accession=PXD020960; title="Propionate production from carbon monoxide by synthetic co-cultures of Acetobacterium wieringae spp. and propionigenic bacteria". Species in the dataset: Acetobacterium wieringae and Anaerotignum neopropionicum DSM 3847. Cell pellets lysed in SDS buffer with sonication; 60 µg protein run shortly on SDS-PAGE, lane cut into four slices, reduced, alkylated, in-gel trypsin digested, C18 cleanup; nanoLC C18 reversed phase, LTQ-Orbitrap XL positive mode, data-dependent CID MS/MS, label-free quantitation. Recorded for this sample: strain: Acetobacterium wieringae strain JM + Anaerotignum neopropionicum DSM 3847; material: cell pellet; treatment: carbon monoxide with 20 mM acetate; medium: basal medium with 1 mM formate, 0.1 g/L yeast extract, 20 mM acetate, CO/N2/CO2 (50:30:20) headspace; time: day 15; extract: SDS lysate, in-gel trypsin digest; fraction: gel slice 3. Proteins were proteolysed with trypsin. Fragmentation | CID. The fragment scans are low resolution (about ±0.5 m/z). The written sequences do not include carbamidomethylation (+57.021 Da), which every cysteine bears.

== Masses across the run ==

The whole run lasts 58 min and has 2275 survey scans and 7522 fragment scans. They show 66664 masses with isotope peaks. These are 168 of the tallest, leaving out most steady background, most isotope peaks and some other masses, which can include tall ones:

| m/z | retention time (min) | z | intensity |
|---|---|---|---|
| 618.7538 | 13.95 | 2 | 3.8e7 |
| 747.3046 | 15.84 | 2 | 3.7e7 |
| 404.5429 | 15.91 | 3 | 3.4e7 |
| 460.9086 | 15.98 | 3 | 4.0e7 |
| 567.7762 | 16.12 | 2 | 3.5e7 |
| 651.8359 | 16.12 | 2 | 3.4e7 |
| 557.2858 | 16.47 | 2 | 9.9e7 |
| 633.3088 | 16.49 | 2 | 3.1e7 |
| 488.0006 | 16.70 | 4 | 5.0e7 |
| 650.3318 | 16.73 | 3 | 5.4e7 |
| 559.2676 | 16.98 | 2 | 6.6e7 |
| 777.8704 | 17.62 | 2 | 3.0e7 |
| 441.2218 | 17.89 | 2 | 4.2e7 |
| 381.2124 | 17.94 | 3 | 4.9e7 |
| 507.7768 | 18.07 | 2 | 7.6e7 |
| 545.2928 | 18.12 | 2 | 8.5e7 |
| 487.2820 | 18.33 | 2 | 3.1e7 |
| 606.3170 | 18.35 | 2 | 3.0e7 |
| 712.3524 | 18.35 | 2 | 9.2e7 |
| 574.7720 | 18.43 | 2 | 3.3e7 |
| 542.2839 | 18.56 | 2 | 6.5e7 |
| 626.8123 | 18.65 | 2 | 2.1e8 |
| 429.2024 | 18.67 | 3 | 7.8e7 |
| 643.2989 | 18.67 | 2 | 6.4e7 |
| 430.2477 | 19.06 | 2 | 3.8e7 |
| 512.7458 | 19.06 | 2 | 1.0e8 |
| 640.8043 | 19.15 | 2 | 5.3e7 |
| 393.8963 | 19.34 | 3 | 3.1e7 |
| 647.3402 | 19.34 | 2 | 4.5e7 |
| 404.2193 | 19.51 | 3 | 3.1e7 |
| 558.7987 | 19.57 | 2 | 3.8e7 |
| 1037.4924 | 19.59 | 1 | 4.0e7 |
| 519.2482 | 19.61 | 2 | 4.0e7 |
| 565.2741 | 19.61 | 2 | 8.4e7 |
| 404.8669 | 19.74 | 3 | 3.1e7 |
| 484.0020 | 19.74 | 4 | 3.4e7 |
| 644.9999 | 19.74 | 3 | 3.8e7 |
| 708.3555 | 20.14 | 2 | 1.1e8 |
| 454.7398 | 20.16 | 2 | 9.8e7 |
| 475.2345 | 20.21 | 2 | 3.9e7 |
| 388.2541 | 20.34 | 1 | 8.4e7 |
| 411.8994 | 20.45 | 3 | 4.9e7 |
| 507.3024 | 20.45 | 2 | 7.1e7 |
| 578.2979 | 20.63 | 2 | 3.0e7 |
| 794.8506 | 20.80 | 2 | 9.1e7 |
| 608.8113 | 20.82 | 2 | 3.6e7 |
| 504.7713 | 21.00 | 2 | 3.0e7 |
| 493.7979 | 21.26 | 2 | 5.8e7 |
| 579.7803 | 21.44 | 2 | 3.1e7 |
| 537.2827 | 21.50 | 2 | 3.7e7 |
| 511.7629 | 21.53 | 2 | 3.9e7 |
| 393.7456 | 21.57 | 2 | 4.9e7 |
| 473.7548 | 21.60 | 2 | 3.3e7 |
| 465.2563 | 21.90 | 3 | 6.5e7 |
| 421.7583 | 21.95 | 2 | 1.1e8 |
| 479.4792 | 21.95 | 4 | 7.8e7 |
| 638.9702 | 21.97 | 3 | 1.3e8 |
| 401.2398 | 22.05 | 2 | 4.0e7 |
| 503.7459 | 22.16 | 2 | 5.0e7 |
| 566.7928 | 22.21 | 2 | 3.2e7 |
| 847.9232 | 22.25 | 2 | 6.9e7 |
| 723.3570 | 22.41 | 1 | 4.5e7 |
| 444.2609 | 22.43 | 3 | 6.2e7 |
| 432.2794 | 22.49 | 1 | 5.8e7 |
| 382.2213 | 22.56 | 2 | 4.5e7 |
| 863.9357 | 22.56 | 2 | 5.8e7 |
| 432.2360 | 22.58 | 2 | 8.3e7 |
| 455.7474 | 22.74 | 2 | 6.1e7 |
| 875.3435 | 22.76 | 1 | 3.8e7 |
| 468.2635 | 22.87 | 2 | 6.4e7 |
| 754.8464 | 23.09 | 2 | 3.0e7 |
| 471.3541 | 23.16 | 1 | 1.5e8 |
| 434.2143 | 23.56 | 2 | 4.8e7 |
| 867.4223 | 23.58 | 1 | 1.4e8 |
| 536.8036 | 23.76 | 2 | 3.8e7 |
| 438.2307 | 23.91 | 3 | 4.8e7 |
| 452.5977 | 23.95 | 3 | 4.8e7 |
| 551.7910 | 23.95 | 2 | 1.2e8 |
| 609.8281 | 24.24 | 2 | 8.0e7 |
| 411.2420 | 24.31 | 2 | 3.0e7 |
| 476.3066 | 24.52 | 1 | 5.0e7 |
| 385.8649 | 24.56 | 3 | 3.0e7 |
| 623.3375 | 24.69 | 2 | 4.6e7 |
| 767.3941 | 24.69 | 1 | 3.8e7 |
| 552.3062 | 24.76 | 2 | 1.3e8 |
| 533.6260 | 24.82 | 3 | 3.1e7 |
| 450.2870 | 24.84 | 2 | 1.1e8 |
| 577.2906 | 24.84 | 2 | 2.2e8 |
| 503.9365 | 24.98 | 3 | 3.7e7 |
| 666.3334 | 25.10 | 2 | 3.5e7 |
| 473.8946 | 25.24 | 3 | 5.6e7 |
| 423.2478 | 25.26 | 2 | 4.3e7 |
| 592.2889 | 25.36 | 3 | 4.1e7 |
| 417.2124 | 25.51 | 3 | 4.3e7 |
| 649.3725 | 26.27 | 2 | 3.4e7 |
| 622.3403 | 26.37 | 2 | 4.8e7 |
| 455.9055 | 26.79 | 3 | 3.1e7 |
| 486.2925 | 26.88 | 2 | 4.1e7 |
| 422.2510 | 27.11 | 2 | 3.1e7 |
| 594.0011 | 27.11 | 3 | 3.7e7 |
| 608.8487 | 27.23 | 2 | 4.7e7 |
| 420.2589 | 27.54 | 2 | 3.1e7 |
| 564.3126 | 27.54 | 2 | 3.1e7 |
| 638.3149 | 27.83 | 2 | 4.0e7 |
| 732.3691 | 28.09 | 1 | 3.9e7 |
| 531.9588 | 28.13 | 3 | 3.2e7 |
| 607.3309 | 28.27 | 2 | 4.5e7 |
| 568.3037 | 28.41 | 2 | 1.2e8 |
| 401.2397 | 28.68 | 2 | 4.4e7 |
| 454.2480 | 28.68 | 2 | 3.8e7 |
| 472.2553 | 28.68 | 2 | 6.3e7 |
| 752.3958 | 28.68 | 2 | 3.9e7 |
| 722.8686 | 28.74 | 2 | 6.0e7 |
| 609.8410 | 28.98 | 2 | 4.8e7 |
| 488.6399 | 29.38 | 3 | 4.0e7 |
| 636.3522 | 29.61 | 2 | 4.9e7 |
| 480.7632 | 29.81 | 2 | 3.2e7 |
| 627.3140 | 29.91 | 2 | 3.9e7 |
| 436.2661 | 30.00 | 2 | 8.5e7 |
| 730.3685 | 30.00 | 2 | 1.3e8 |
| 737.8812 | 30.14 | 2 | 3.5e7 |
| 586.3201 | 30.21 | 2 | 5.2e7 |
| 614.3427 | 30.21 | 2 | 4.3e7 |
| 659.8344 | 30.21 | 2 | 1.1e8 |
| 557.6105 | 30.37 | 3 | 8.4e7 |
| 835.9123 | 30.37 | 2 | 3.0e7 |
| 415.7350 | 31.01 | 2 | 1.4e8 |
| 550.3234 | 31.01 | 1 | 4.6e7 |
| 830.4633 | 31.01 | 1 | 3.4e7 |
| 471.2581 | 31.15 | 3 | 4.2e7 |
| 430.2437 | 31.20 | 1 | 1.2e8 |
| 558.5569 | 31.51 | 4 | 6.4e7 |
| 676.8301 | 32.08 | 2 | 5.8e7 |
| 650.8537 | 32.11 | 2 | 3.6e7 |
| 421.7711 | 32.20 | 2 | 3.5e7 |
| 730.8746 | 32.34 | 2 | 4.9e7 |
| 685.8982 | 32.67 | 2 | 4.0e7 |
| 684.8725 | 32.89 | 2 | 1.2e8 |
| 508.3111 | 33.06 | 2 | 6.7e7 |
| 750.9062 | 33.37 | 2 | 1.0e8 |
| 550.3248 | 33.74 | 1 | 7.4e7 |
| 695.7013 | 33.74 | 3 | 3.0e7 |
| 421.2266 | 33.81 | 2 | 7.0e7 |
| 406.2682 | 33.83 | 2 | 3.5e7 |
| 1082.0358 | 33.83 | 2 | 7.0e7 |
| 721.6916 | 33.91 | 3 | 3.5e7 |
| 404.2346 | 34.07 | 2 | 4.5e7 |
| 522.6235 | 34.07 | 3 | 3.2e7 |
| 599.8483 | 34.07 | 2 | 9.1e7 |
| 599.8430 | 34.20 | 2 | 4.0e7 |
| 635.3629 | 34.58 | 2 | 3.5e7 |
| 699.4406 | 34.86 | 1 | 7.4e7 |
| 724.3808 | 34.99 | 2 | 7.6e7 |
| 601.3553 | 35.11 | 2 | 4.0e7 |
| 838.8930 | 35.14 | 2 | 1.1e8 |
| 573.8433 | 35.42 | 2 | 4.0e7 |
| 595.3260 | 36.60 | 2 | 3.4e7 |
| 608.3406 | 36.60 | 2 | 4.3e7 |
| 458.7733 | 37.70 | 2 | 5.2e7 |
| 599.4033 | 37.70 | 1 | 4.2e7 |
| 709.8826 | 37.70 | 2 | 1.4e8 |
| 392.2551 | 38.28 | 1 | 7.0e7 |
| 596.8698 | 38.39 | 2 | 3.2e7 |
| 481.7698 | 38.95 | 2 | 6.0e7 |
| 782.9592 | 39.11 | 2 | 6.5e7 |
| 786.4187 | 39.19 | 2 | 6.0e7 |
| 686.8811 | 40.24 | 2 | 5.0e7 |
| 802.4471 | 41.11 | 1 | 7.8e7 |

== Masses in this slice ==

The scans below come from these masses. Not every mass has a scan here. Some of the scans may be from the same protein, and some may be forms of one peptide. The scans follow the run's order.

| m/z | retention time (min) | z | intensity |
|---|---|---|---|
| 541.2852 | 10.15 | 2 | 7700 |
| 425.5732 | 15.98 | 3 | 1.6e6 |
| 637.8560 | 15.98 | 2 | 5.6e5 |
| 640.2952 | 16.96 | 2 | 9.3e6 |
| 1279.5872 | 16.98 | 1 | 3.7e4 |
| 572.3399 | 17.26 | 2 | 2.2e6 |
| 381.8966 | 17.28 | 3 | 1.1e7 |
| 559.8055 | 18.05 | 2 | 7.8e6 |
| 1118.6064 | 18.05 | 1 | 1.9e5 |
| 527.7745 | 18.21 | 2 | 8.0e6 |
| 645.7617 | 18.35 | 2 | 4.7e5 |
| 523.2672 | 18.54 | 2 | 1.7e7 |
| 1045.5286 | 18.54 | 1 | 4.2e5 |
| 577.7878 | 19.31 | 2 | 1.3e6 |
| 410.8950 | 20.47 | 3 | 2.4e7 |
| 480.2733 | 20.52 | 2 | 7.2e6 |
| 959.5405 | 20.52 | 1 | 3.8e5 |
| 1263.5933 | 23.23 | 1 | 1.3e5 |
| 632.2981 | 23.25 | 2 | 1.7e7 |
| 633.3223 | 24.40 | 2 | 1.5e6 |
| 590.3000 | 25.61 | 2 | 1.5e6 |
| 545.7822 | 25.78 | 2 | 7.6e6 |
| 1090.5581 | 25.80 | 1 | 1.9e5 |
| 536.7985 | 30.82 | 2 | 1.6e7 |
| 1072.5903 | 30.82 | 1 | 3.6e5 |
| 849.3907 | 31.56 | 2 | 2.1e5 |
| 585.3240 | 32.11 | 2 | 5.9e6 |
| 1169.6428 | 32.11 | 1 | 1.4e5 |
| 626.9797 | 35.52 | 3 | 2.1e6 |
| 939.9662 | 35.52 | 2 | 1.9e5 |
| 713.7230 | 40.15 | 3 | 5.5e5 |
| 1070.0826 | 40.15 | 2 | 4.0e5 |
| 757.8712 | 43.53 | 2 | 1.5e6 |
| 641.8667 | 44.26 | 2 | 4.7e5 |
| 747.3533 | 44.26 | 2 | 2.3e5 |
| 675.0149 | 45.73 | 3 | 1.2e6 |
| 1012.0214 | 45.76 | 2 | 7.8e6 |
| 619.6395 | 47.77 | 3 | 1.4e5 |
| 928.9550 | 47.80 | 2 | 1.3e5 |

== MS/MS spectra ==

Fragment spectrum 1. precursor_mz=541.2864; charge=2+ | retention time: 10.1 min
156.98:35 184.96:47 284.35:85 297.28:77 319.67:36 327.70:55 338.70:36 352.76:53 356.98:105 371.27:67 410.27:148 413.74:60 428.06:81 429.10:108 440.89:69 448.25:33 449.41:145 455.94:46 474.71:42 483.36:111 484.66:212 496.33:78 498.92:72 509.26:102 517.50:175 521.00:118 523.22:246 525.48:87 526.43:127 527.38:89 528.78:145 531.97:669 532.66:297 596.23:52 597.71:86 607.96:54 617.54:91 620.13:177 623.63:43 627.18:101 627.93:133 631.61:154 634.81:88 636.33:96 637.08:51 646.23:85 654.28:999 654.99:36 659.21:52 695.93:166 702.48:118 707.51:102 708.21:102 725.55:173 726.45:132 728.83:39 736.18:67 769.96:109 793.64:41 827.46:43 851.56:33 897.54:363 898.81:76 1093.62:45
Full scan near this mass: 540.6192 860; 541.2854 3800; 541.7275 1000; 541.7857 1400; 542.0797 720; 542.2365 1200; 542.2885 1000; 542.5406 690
Candidate: IAATAPADSHK - confident
Matched peaks: 284.35 y2 | 371.27 y3 | 654.28 y6 | 327.70 y6^2 | 725.55 y7 | 413.74 y8^2 | 897.54 y9 | 449.41 y9^2 | 184.96 b2 | 525.48 b6 | 596.23 b7 | 636.33 y6-18 | 410.27 b5-18 | 531.97 p-18^2

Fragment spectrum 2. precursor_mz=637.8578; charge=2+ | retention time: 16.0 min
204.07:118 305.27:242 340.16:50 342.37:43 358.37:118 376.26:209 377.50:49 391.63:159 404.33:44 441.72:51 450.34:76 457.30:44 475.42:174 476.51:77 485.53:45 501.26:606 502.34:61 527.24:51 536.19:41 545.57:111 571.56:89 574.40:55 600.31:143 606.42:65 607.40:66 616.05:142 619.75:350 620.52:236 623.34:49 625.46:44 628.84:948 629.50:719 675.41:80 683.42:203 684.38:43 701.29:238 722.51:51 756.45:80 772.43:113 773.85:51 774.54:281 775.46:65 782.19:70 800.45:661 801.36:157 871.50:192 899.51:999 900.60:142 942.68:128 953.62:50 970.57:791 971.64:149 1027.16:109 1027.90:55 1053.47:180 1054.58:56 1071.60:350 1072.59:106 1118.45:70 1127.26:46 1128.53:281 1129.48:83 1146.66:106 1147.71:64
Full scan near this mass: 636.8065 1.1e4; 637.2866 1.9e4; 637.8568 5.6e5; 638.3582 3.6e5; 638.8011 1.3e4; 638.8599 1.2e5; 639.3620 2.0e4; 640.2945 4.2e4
Candidate: RAGTDVTVVATGK - confident
Matched peaks: 204.07 y2 | 305.27 y3 | 376.26 y4 | 475.42 y5 | 574.40 y6 | 675.41 y7 | 774.54 y8 | 501.26 b5 | 600.31 b6 | 701.29 b7 | 800.45 b8 | 899.51 b9 | 970.57 b10 | 1071.60 b11 | 1128.53 b12 | 457.30 y5-18 | 756.45 y8-18 | 683.42 b7-18 | 953.62 b10-17 | 772.43 a8 | 871.50 y9-18 or a9 | 628.84 p-18^2 | 476.51 y5 iso1 | 502.34 b5 iso1 | 775.46 y8 iso1 | 801.36 b8 iso1 | 900.60 b9 iso1 | 971.64 b10 iso1 | 1072.59 b11 iso1 | 1129.48 b12 iso1

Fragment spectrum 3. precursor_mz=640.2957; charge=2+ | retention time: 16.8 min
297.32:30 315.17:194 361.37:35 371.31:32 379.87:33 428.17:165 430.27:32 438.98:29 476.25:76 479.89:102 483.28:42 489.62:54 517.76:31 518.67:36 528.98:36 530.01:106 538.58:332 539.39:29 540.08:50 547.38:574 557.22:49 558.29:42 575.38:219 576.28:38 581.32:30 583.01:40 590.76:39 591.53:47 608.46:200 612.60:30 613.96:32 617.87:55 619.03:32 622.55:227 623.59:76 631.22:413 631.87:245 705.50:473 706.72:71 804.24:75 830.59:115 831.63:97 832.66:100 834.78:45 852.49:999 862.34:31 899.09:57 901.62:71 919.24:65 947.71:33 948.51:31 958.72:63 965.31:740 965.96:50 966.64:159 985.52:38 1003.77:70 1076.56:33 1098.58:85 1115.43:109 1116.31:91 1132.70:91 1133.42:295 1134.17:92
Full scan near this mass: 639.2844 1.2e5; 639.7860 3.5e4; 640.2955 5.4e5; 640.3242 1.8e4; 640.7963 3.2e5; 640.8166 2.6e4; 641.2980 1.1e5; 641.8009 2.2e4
Candidate: DAQLM[Oxidation]NDDTIK - confident
Matched peaks: 361.37 y3 | 476.25 y4 | 705.50 y6 | 852.49 y7 | 965.31 y8 | 483.28 y8^2 | 547.38 y9^2 | 315.17 b3 | 428.17 b4 | 575.38 b5 | 804.24 b7 | 919.24 b8 | 1133.42 b10 | 1076.56 y9-17 | 557.22 b5-18 | 1115.43 b10-18 | 631.22 p-18^2 | 576.28 b5 iso1 | 1116.31 b10-18 iso1

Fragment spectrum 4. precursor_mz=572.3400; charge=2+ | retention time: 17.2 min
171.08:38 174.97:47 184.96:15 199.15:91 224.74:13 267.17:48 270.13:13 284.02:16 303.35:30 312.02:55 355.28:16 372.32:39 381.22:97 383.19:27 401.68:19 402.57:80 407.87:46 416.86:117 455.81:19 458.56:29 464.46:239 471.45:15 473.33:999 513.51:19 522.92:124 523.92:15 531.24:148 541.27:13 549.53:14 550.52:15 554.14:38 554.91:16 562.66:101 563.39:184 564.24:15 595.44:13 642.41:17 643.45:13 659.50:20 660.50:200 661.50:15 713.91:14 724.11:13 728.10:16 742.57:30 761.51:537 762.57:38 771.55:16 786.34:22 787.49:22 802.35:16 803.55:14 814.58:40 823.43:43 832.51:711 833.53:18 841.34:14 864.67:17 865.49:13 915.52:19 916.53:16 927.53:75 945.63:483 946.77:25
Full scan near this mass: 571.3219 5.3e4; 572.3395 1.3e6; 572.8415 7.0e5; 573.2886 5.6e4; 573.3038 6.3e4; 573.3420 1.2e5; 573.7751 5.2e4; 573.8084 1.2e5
Candidate: VVIATEEVKR - confident
Matched peaks: 174.97 y1 | 303.35 y2 | 402.57 y3 | 531.24 y4 | 660.50 y5 | 761.51 y6 | 381.22 y6^2 | 832.51 y7 | 416.86 y7^2 | 945.63 y8 | 473.33 y8^2 | 522.92 y9^2 | 199.15 b2 | 383.19 b4 | 742.57 b7 | 814.58 y7-18 | 407.87 y7-18^2 | 927.53 y8-18 | 464.46 y8-18^2 | 823.43 b8-18 | 171.08 a2 | 563.39 p-18^2 | 661.50 y5 iso1 | 762.57 y6 iso1 | 833.53 y7 iso1 | 946.77 y8 iso1

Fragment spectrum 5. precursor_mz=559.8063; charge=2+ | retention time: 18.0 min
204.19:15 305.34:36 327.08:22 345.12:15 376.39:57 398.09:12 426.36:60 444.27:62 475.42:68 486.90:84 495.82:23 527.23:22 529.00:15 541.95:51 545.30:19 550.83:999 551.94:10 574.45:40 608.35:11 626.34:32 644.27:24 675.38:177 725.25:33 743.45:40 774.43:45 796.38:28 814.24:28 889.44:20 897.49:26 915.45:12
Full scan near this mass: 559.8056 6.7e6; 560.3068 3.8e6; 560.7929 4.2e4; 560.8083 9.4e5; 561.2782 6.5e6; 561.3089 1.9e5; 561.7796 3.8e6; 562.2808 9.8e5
Compared with scan 2, this peptide measures about 156.10 Da lighter. Recurring here: that scan's y2, y3, y4, y5, y6, y7 and y8. Shifted by that mass: that scan's b6 to 444.27 (b5 here), b7 to 545.30 (b6 here), b8 to 644.27 (b7 here), b9 to 743.45 (b8 here), b11 to 915.45 (b10 here).
Candidate: AGTDVTVVATGK - confident
Matched peaks: 204.19 y2 | 305.34 y3 | 376.39 y4 | 475.42 y5 | 574.45 y6 | 675.38 y7 | 774.43 y8 | 889.44 y9 | 495.82 y10^2 | 444.27 b5 | 545.30 b6 | 644.27 b7 | 743.45 b8 | 915.45 b10 | 486.90 y10-18^2 | 327.08 b4-18 | 426.36 b5-18 | 527.23 b6-18 | 626.34 b7-18 | 796.38 b9-18 | 897.49 b10-18 | 550.83 p-18^2

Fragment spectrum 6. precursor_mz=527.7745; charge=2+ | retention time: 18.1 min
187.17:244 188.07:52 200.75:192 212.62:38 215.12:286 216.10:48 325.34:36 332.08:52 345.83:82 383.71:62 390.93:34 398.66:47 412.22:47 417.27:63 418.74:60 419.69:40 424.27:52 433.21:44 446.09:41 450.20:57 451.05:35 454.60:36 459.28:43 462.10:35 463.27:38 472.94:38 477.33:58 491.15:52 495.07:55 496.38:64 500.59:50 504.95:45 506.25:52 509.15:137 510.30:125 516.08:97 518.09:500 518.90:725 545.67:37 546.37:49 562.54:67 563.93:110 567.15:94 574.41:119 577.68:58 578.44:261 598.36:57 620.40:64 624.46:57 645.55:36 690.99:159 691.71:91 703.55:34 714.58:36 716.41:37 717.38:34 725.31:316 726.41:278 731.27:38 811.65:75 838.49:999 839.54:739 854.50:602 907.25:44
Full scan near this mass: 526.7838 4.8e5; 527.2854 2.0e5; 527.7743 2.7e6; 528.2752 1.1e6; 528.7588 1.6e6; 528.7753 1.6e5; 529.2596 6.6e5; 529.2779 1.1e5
Candidate: VTYLSSDAAK - unlikely
Matched peaks: 491.15 y5 | 578.44 y6 | 690.99 y7 | 854.50 y8 | 200.75 b2 | 477.33 b4 | 563.93 b5 | 459.28 b4-18 | 345.83 b3-18 or y7^2 | 518.90 p-18^2

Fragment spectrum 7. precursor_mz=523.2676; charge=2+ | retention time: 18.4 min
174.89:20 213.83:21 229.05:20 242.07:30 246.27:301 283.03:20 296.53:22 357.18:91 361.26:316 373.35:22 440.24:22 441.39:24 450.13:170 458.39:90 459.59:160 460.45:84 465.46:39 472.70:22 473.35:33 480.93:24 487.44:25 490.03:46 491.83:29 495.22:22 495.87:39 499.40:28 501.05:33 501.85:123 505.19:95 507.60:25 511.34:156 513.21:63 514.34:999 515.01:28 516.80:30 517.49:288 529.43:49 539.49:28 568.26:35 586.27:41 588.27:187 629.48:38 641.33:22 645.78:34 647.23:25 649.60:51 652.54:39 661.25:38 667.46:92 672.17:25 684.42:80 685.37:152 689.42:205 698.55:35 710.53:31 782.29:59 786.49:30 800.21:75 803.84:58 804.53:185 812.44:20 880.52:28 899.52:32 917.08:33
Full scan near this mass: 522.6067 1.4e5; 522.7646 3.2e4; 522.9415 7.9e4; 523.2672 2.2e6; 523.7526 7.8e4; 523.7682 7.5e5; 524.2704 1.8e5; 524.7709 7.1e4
Candidate: GALDTAGVDAR - confident
Matched peaks: 246.27 y2 | 361.26 y3 | 517.49 y5 | 588.27 y6 | 689.42 y7 | 804.53 y8 | 459.59 y9^2 | 357.18 b4 | 458.39 b5 | 529.43 b6 | 586.27 b7 | 685.37 b8 | 499.40 y5-18 | 786.49 y8-18 | 899.52 y9-18 | 440.24 b5-18 | 511.34 b6-18 | 667.46 b8-18 | 514.34 p-18^2

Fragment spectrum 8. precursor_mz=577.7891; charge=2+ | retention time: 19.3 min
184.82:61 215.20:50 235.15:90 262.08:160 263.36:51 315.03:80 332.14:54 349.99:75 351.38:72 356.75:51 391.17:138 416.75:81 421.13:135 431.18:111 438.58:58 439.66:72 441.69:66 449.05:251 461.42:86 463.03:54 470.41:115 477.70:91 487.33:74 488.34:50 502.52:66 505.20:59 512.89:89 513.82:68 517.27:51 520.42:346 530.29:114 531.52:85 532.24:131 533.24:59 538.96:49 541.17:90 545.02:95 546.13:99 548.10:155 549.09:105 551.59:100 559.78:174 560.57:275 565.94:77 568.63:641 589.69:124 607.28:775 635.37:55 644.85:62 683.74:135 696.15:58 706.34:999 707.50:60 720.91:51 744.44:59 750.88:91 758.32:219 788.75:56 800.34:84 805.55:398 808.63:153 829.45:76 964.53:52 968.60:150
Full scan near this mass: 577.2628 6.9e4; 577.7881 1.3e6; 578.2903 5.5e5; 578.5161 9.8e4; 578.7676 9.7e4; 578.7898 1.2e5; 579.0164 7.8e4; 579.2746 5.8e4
Candidate: VSYVVSDETR - confident
Matched peaks: 520.42 y4 | 607.28 y5 | 706.34 y6 | 805.55 y7 | 968.60 y8 | 349.99 b3 | 449.05 b4 | 635.37 b6 | 332.14 b3-18 | 431.18 b4-18 | 530.29 b5-18 | 421.13 a4 | 568.63 p-18^2 | 707.50 y6 iso1

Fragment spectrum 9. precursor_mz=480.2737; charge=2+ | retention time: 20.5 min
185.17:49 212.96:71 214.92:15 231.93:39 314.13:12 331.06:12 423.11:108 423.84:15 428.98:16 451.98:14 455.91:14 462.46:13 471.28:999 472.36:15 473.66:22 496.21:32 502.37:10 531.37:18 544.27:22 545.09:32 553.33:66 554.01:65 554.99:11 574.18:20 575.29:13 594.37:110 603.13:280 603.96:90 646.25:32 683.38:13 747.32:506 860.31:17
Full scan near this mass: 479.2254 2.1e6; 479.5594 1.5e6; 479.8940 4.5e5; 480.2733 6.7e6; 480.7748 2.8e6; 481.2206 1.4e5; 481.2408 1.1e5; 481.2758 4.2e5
Candidate: VLTDEALAK - confident
Matched peaks: 646.25 y6 | 747.32 y7 | 212.96 b2 | 185.17 a2 | 471.28 p-18^2

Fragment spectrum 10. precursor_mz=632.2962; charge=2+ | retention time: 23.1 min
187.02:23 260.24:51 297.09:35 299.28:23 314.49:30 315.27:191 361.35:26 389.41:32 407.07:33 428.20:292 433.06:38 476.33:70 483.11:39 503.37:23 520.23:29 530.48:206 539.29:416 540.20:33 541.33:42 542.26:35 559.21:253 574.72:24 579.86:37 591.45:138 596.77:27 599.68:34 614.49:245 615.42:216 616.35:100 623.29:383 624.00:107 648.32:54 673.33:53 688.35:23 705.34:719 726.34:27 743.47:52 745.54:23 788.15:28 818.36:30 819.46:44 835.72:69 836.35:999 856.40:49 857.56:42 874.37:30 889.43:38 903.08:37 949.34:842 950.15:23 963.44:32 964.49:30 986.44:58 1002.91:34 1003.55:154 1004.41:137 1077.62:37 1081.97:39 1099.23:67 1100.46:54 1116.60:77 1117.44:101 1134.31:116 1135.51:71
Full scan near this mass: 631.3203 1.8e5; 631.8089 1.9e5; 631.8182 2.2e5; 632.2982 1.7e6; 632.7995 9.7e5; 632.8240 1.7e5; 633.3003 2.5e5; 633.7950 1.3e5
Compared with scan 3, this peptide measures about 16.00 Da lighter. Shared peaks include that scan's b3, b4, y3, y4 and y6. Shifted by that mass, divided by the ion's charge: scan 3's b5 to 559.21, b10 to 1117.44, y7 to 836.35, y8 to 949.34, y9^2 to 539.29.
Candidate: DAQLMNDDTIK - confident
Matched peaks: 260.24 y2 | 361.35 y3 | 476.33 y4 | 591.45 y5 | 705.34 y6 | 836.35 y7 | 949.34 y8 | 1077.62 y9 | 539.29 y9^2 | 187.02 b2 | 315.27 b3 | 428.20 b4 | 559.21 b5 | 673.33 b6 | 1004.41 b9 | 1117.44 b10 | 688.35 y6-17 | 818.36 y7-18 | 530.48 y9-18^2 | 297.09 b3-18 | 541.33 b5-18 | 986.44 b9-18 | 623.29 p-18^2 | 950.15 y8 iso1

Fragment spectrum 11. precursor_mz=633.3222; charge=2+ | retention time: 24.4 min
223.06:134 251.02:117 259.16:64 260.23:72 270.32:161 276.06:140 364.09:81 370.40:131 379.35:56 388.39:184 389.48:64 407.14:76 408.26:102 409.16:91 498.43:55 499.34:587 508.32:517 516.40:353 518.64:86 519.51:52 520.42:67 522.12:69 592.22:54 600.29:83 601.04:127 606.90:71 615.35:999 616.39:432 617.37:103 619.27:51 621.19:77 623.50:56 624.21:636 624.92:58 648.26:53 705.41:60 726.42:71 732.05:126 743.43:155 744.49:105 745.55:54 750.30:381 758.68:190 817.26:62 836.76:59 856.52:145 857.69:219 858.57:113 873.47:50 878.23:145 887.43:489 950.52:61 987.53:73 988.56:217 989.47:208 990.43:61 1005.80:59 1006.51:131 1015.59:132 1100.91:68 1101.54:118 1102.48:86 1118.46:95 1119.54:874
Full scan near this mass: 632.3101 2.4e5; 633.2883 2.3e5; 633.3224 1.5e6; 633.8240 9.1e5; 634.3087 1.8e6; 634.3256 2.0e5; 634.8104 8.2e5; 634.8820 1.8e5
Candidate: SYQEEIQQIK - confident
Matched peaks: 260.23 y2 | 388.39 y3 | 516.40 y4 | 758.68 y6 | 887.43 y7 | 1015.59 y8 | 251.02 b2 | 379.35 b3 | 508.32 b4 | 750.30 b6 | 878.23 b7 | 1006.51 b8 | 1119.54 b9 | 370.40 y3-18 | 498.43 y4-18 | 619.27 b5-18 | 988.56 b8-18 | 1101.54 b9-18 | 223.06 a2 | 499.34 y4-17 or y8-18^2 | 624.21 p-18^2 | 389.48 y3 iso1 | 1102.48 b9-18 iso1

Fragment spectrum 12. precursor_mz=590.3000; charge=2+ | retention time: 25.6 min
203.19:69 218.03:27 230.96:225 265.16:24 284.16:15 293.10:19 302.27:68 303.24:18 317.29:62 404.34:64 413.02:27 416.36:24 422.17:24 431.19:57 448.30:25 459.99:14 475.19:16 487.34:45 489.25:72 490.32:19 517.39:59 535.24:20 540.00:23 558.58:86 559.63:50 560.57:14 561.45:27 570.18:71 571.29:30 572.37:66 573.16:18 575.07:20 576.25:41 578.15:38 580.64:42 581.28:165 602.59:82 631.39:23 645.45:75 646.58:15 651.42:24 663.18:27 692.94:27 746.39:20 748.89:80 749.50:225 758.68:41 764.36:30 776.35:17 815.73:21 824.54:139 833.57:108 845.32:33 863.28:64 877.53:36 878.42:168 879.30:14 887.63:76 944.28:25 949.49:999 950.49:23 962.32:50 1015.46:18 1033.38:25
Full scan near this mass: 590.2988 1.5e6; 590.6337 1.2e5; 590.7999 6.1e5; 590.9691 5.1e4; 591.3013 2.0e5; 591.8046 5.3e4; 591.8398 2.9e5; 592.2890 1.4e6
Candidate: TEAEFDAVVAK - confident
Matched peaks: 218.03 y2 | 317.29 y3 | 416.36 y4 | 487.34 y5 | 602.59 y6 | 749.50 y7 | 878.42 y8 | 949.49 y9 | 230.96 b2 | 302.27 b3 | 431.19 b4 | 578.15 b5 | 764.36 b7 | 863.28 b8 | 962.32 b9 | 1033.38 b10 | 746.39 b7-18 | 845.32 b8-18 | 203.19 a2 | 581.28 p-18^2 | 879.30 y8 iso1 | 950.49 y9 iso1

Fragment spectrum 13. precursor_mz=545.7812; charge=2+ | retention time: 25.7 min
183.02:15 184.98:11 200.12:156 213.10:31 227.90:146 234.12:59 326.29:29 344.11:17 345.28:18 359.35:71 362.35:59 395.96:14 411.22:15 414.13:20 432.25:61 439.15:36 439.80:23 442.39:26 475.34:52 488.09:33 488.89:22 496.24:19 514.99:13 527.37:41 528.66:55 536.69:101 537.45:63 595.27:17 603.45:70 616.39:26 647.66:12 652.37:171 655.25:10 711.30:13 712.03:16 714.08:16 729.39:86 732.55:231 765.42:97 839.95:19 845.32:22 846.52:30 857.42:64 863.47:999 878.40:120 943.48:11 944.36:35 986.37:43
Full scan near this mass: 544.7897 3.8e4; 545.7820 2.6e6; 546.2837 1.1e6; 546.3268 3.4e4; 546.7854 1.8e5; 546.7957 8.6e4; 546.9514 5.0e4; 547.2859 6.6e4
Candidate: NIMEQIQSK - confident
Matched peaks: 234.12 y2 | 362.35 y3 | 475.34 y4 | 603.45 y5 | 732.55 y6 | 863.47 y7 | 432.25 y7^2 | 227.90 b2 | 359.35 b3 | 488.09 b4 | 616.39 b5 | 729.39 b6 | 857.42 b7 | 944.36 b8 | 845.32 y7-18 | 846.52 y7-17 | 200.12 a2 | 536.69 p-18^2

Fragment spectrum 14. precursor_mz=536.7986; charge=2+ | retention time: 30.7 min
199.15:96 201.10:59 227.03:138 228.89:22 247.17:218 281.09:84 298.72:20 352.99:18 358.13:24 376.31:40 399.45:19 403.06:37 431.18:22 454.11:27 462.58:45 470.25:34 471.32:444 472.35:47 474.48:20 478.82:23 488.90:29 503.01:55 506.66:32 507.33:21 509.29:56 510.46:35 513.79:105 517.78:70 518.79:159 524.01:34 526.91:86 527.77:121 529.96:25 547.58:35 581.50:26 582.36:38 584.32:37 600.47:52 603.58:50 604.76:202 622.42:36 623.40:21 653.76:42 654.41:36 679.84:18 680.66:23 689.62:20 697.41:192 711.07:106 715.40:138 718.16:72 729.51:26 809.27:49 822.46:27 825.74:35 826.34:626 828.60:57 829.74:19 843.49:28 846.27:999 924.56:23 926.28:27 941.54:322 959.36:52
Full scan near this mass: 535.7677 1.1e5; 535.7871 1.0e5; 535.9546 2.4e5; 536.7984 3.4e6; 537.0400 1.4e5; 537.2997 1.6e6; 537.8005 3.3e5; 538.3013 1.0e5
Candidate: LIKDNLEDI - confident
Matched peaks: 247.17 y2 | 718.16 y6 | 846.27 y7 | 959.36 y8 | 227.03 b2 | 470.25 b4 | 584.32 b5 | 697.41 b6 | 826.34 b7 | 941.54 b8 | 358.13 y3-18 | 809.27 b7-17 | 199.15 a2 | 471.32 b8^2 or y8-18^2 | 527.77 p-18^2

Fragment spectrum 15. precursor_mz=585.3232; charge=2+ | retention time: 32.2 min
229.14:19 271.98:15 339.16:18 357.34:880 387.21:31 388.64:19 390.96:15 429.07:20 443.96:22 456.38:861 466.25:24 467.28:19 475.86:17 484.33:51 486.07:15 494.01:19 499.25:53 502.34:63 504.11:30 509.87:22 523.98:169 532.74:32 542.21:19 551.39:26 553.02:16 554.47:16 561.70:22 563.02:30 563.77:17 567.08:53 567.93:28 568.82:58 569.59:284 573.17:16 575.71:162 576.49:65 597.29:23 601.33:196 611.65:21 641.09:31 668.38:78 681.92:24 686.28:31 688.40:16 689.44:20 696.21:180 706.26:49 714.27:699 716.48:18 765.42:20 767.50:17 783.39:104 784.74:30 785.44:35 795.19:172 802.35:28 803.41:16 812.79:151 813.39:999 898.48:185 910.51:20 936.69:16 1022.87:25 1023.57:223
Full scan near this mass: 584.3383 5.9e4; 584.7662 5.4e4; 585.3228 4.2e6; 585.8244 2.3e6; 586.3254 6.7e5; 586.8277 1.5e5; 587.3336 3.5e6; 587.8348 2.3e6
Candidate: GDVDDVIVPIK - confident
Matched peaks: 357.34 y3 | 456.38 y4 | 569.59 y5 | 668.38 y6 | 783.39 y7 | 898.48 y8 | 387.21 b4 | 502.34 b5 | 601.33 b6 | 714.27 b7 | 813.39 b8 | 1023.57 b10 | 551.39 y5-18 | 484.33 b5-18 | 696.21 b7-18 | 785.44 a8

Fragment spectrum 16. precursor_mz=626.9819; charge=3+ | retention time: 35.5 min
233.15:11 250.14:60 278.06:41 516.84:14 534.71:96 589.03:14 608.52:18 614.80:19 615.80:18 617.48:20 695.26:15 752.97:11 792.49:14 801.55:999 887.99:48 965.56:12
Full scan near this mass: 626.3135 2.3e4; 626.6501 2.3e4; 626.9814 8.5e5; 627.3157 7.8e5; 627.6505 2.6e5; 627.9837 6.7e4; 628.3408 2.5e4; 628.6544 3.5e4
Candidate: NYPDQNDPLKLDAFTK - probable
Matched peaks: 801.55 y14^2 | 534.71 y14^3 | 278.06 b2 | 250.14 a2

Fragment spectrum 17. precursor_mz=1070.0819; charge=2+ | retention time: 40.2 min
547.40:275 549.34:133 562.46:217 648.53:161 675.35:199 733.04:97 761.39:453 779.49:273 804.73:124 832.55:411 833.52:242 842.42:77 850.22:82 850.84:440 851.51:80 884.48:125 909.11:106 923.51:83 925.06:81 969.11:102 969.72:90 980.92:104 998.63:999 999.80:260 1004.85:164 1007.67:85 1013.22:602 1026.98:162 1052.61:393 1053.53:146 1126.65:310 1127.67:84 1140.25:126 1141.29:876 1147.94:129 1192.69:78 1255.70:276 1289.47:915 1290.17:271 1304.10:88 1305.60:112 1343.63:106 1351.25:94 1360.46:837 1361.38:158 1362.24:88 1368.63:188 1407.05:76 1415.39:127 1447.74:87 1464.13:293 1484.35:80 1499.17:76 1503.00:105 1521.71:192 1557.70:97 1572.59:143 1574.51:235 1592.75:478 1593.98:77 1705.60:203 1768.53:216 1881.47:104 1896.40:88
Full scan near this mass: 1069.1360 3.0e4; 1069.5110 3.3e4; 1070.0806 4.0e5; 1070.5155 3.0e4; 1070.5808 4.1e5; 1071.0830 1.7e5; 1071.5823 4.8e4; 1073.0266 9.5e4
Candidate: AAVEAAEELEQPIILQTSVK - probable
Matched peaks: 562.46 y5 | 675.35 y6 | 998.63 y9 | 1126.65 y10 | 1255.70 y11 | 1368.63 y12 | 1013.22 b10 | 1141.29 b11 | 1705.60 b16 | 1447.74 b14-17 | 884.48 b9 or y8-17 | 999.80 y9 iso1 | 1127.67 y10 iso1

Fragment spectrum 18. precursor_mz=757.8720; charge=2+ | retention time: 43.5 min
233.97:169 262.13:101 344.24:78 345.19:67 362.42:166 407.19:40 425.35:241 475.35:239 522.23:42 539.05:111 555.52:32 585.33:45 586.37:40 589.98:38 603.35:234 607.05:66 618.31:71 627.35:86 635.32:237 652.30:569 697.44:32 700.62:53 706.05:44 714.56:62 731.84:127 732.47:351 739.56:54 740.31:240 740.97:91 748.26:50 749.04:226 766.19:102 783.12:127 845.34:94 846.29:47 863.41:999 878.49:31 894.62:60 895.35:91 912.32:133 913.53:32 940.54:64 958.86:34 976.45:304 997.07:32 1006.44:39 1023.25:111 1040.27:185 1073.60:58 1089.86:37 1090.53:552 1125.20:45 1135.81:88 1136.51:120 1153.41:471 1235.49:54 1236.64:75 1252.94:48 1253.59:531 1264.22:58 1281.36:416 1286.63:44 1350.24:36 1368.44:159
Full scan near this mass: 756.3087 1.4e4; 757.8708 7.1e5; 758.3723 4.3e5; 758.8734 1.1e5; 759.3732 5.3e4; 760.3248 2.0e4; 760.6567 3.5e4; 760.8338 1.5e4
Compared with scan 13, the neutral mass is about 424.18 Da heavier. Recurring here: that scan's y3, y4, y5, y6 and y7. Shifted by that mass: scan 13's b2 to 652.30 (b5 here), b3 to 783.12 (b6 here), b4 to 912.32 (b7 here), b5 to 1040.27 (b8 here), b6 to 1153.41 (b9 here).
Candidate: NFYNIMEQIQSK - confident
Matched peaks: 362.42 y3 | 475.35 y4 | 603.35 y5 | 732.47 y6 | 863.41 y7 | 976.45 y8 | 1090.53 y9 | 1253.59 y10 | 627.35 y10^2 | 262.13 b2 | 425.35 b3 | 539.05 b4 | 652.30 b5 | 783.12 b6 | 912.32 b7 | 1040.27 b8 | 1153.41 b9 | 1281.36 b10 | 1368.44 b11 | 344.24 y3-18 | 585.33 y5-18 | 845.34 y7-18 | 1073.60 y9-17 | 1235.49 y10-18 | 1236.64 y10-17 | 407.19 b3-18 | 522.23 b4-17 | 635.32 b5-17 | 766.19 b6-17 | 895.35 b7-17 | 1023.25 b8-17 | 1136.51 b9-17 | 233.97 y2 or a2 | 749.04 p-18^2

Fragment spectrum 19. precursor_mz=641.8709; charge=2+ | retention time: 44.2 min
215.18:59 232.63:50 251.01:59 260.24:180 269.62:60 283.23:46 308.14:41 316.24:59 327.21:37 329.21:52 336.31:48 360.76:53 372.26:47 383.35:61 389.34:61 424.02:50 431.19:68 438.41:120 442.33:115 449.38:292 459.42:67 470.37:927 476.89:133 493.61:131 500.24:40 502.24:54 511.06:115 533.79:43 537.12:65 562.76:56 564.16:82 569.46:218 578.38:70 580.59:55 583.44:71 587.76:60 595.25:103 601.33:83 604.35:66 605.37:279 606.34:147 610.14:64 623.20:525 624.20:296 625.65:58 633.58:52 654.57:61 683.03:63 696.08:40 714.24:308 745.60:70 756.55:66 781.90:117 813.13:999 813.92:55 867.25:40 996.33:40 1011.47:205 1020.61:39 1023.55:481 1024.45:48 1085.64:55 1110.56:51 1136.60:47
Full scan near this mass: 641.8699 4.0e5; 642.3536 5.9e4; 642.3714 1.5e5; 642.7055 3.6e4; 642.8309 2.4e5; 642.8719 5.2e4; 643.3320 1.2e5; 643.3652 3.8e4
Against scan 15, the neutral mass is about 113.10 Da heavier. Recurring here: scan 15's b5, b6, b7 and b10. Moved by the same mass: scan 15's y3 to 470.37 (y4 here), y4 to 569.46 (y5 here), y8 to 1011.47 (y9 here).
Candidate: GDVDDVIVPIKL - confident
Matched peaks: 260.24 y2 | 470.37 y4 | 569.46 y5 | 1011.47 y9 | 502.24 b5 | 601.33 b6 | 714.24 b7 | 1023.55 b10 | 1024.45 b10 iso1

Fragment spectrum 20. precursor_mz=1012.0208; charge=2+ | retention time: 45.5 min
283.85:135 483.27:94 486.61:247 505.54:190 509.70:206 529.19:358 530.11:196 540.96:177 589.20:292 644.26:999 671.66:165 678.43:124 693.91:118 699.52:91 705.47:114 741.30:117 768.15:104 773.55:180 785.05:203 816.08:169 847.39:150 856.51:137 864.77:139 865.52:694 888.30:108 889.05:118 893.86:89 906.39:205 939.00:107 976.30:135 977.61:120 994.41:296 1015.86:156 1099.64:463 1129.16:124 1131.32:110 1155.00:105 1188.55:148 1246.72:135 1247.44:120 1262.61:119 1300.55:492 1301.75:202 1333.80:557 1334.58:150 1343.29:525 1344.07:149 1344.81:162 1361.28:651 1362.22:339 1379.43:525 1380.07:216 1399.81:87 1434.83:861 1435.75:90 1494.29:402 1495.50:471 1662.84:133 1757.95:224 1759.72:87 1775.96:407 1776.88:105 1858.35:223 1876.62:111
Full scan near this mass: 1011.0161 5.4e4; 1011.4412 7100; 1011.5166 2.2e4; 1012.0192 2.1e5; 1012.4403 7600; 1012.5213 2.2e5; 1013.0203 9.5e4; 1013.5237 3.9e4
Candidate: DSTATITSFDQLVDPAITK - confident
Matched peaks: 529.19 y5 | 644.26 y6 | 856.51 y8 | 1099.64 y10 | 1246.72 y11 | 1333.80 y12 | 1434.83 y13 | 589.20 b6 | 1379.43 b13 | 1662.84 b16 | 1775.96 b17 | 816.08 y15-18^2 | 906.39 b9-18 | 1262.61 b12-18 | 1757.95 b17-18 | 1435.75 y13 iso1 | 1776.88 b17 iso1

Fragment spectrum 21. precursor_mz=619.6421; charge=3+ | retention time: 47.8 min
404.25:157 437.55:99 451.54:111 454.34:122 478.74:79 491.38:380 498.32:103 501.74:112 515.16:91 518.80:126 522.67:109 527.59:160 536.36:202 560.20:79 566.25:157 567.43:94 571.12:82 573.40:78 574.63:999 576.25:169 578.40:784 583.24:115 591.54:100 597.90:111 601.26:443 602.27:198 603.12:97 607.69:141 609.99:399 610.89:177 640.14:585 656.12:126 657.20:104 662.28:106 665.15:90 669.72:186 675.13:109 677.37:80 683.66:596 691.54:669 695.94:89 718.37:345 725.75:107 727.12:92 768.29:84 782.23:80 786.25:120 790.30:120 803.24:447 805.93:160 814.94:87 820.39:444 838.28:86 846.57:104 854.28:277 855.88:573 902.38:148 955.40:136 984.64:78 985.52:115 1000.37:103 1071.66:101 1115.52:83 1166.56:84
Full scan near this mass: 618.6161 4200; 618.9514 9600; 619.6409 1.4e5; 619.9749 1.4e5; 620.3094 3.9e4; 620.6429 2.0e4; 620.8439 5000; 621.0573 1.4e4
Candidate: NNDAAVAFVTYLSSDAAK - confident
Matched peaks: 404.25 y4 | 491.38 y5 | 578.40 y6 | 691.54 y7 | 854.28 y8 | 955.40 y9 | 601.26 y11^2 | 814.94 y16^2 | 656.12 b7 | 803.24 b8 | 902.38 b9 | 1166.56 b11 | 640.14 b12^2 | 683.66 b13^2 | 820.39 b16^2 | 855.88 b17^2 | 560.20 y6-18 | 786.25 b8-17 | 718.37 b14-18^2

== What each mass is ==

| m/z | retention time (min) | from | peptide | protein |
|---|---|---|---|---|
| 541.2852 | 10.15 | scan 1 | IAATAPADSHK | modA |
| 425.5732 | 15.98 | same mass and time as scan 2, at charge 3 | RAGTDVTVVATGK | Alpha-ketoacid dehydrogenase subunit beta (A0ABY6HGK6) |
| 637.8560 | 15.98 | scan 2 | RAGTDVTVVATGK | Alpha-ketoacid dehydrogenase subunit beta (A0ABY6HGK6) |
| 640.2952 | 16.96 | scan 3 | DAQLM[Oxidation]NDDTIK | modA |
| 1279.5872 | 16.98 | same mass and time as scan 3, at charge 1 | DAQLM[Oxidation]NDDTIK | modA |
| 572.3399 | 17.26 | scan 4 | VVIATEEVKR | Alpha-ketoacid dehydrogenase subunit beta (A0ABY6HGK6) |
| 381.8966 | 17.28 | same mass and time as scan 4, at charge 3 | VVIATEEVKR | Alpha-ketoacid dehydrogenase subunit beta (A0ABY6HGK6) |
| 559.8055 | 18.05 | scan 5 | AGTDVTVVATGK | Alpha-ketoacid dehydrogenase subunit beta (A0ABY6HGK6) |
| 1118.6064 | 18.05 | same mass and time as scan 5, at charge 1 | AGTDVTVVATGK | Alpha-ketoacid dehydrogenase subunit beta (A0ABY6HGK6) |
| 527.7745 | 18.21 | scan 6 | VTYLSSDAAK (only a guess) | modA, if the peptide is right |
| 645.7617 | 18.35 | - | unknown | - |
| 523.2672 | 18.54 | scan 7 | GALDTAGVDAR | rpsL |
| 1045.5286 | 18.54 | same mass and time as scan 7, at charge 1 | GALDTAGVDAR | rpsL |
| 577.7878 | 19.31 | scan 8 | VSYVVSDETR | Metal-dependent hydrolase (A0A136WHG2) |
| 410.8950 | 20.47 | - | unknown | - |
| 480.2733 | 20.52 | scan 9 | VLTDEALAK | Nif11-like leader peptide family natural product (A0A1F2PIM0) |
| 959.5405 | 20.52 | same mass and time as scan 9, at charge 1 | VLTDEALAK | Nif11-like leader peptide family natural product (A0A1F2PIM0) |
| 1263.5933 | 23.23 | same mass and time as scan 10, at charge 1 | DAQLMNDDTIK | modA |
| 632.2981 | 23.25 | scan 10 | DAQLMNDDTIK | modA |
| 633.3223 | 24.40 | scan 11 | SYQEEIQQIK | Metal-dependent hydrolase (A0A136WHG2) |
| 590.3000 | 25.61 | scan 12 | TEAEFDAVVAK | Nif11-like leader peptide family natural product (A0A1F2PIM0) |
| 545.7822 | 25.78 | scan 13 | NIMEQIQSK | modA |
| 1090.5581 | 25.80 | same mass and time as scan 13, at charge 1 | NIMEQIQSK | modA |
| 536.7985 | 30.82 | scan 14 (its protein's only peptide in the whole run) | LIKDNLEDI | Uncharacterized protein (A0A1F2PGK6) (rests on one peptide) |
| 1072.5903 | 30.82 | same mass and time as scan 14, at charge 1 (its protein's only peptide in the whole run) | LIKDNLEDI | Uncharacterized protein (A0A1F2PGK6) (rests on one peptide) |
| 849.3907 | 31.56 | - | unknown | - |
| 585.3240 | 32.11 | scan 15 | GDVDDVIVPIK | Alpha-ketoacid dehydrogenase subunit beta (A0ABY6HGK6) |
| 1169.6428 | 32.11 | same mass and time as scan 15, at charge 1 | GDVDDVIVPIK | Alpha-ketoacid dehydrogenase subunit beta (A0ABY6HGK6) |
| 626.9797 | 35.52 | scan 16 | NYPDQNDPLKLDAFTK | Fructose-bisphosphate aldolase (A0A1F2PK67) |
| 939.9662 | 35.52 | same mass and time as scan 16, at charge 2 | NYPDQNDPLKLDAFTK | Fructose-bisphosphate aldolase (A0A1F2PK67) |
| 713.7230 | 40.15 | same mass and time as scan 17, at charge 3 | AAVEAAEELEQPIILQTSVK | Fructose-bisphosphate aldolase (A0A1F2PK67) |
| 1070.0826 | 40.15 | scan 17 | AAVEAAEELEQPIILQTSVK | Fructose-bisphosphate aldolase (A0A1F2PK67) |
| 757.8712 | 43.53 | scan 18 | NFYNIMEQIQSK | modA |
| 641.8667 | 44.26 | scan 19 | GDVDDVIVPIKL | Alpha-ketoacid dehydrogenase subunit beta (A0ABY6HGK6) |
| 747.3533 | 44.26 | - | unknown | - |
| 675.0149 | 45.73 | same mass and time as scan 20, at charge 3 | DSTATITSFDQLVDPAITK | modA |
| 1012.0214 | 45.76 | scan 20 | DSTATITSFDQLVDPAITK | modA |
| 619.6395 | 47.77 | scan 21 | NNDAAVAFVTYLSSDAAK | modA |
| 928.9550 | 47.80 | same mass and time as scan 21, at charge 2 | NNDAAVAFVTYLSSDAAK | modA |

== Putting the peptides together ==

- Scans 1, 3, 10, 13, 18, 20 and 21: 6 peptides of Molybdate ABC transporter substrate-binding protein (modA, A0A1F2PMD5, Acetobacterium wieringae). These scans cover residues 102-112, 126-144, 164-175, 212-222 and 236-253 of its 264 residues. Scan 6 may belong here too.
- Scans 2, 4, 5, 15 and 19: 5 peptides of Alpha-ketoacid dehydrogenase subunit beta (LNN31_00825, A0ABY6HGK6, Acetobacterium wieringae). These scans cover residues 181-192, 199-211 and 256-265 of its 324 residues.
- Scans 8 and 11: 2 peptides of Metal-dependent hydrolase (CLNEO_01020, A0A136WHG2, Anaerotignum neopropionicum). These scans cover residues 67-76 and 147-156 of its 227 residues.
- Scans 9 and 12: 2 peptides of Nif11-like leader peptide family natural product (ACWI_14910, A0A1F2PIM0, Acetobacterium wieringae). These scans cover residues 13-21 and 28-38 of its 90 residues.
- Scans 16 and 17: 2 peptides of Fructose-bisphosphate aldolase (fba_1, A0A1F2PK67, Acetobacterium wieringae). These scans cover residues 33-52 and 249-264 of its 282 residues.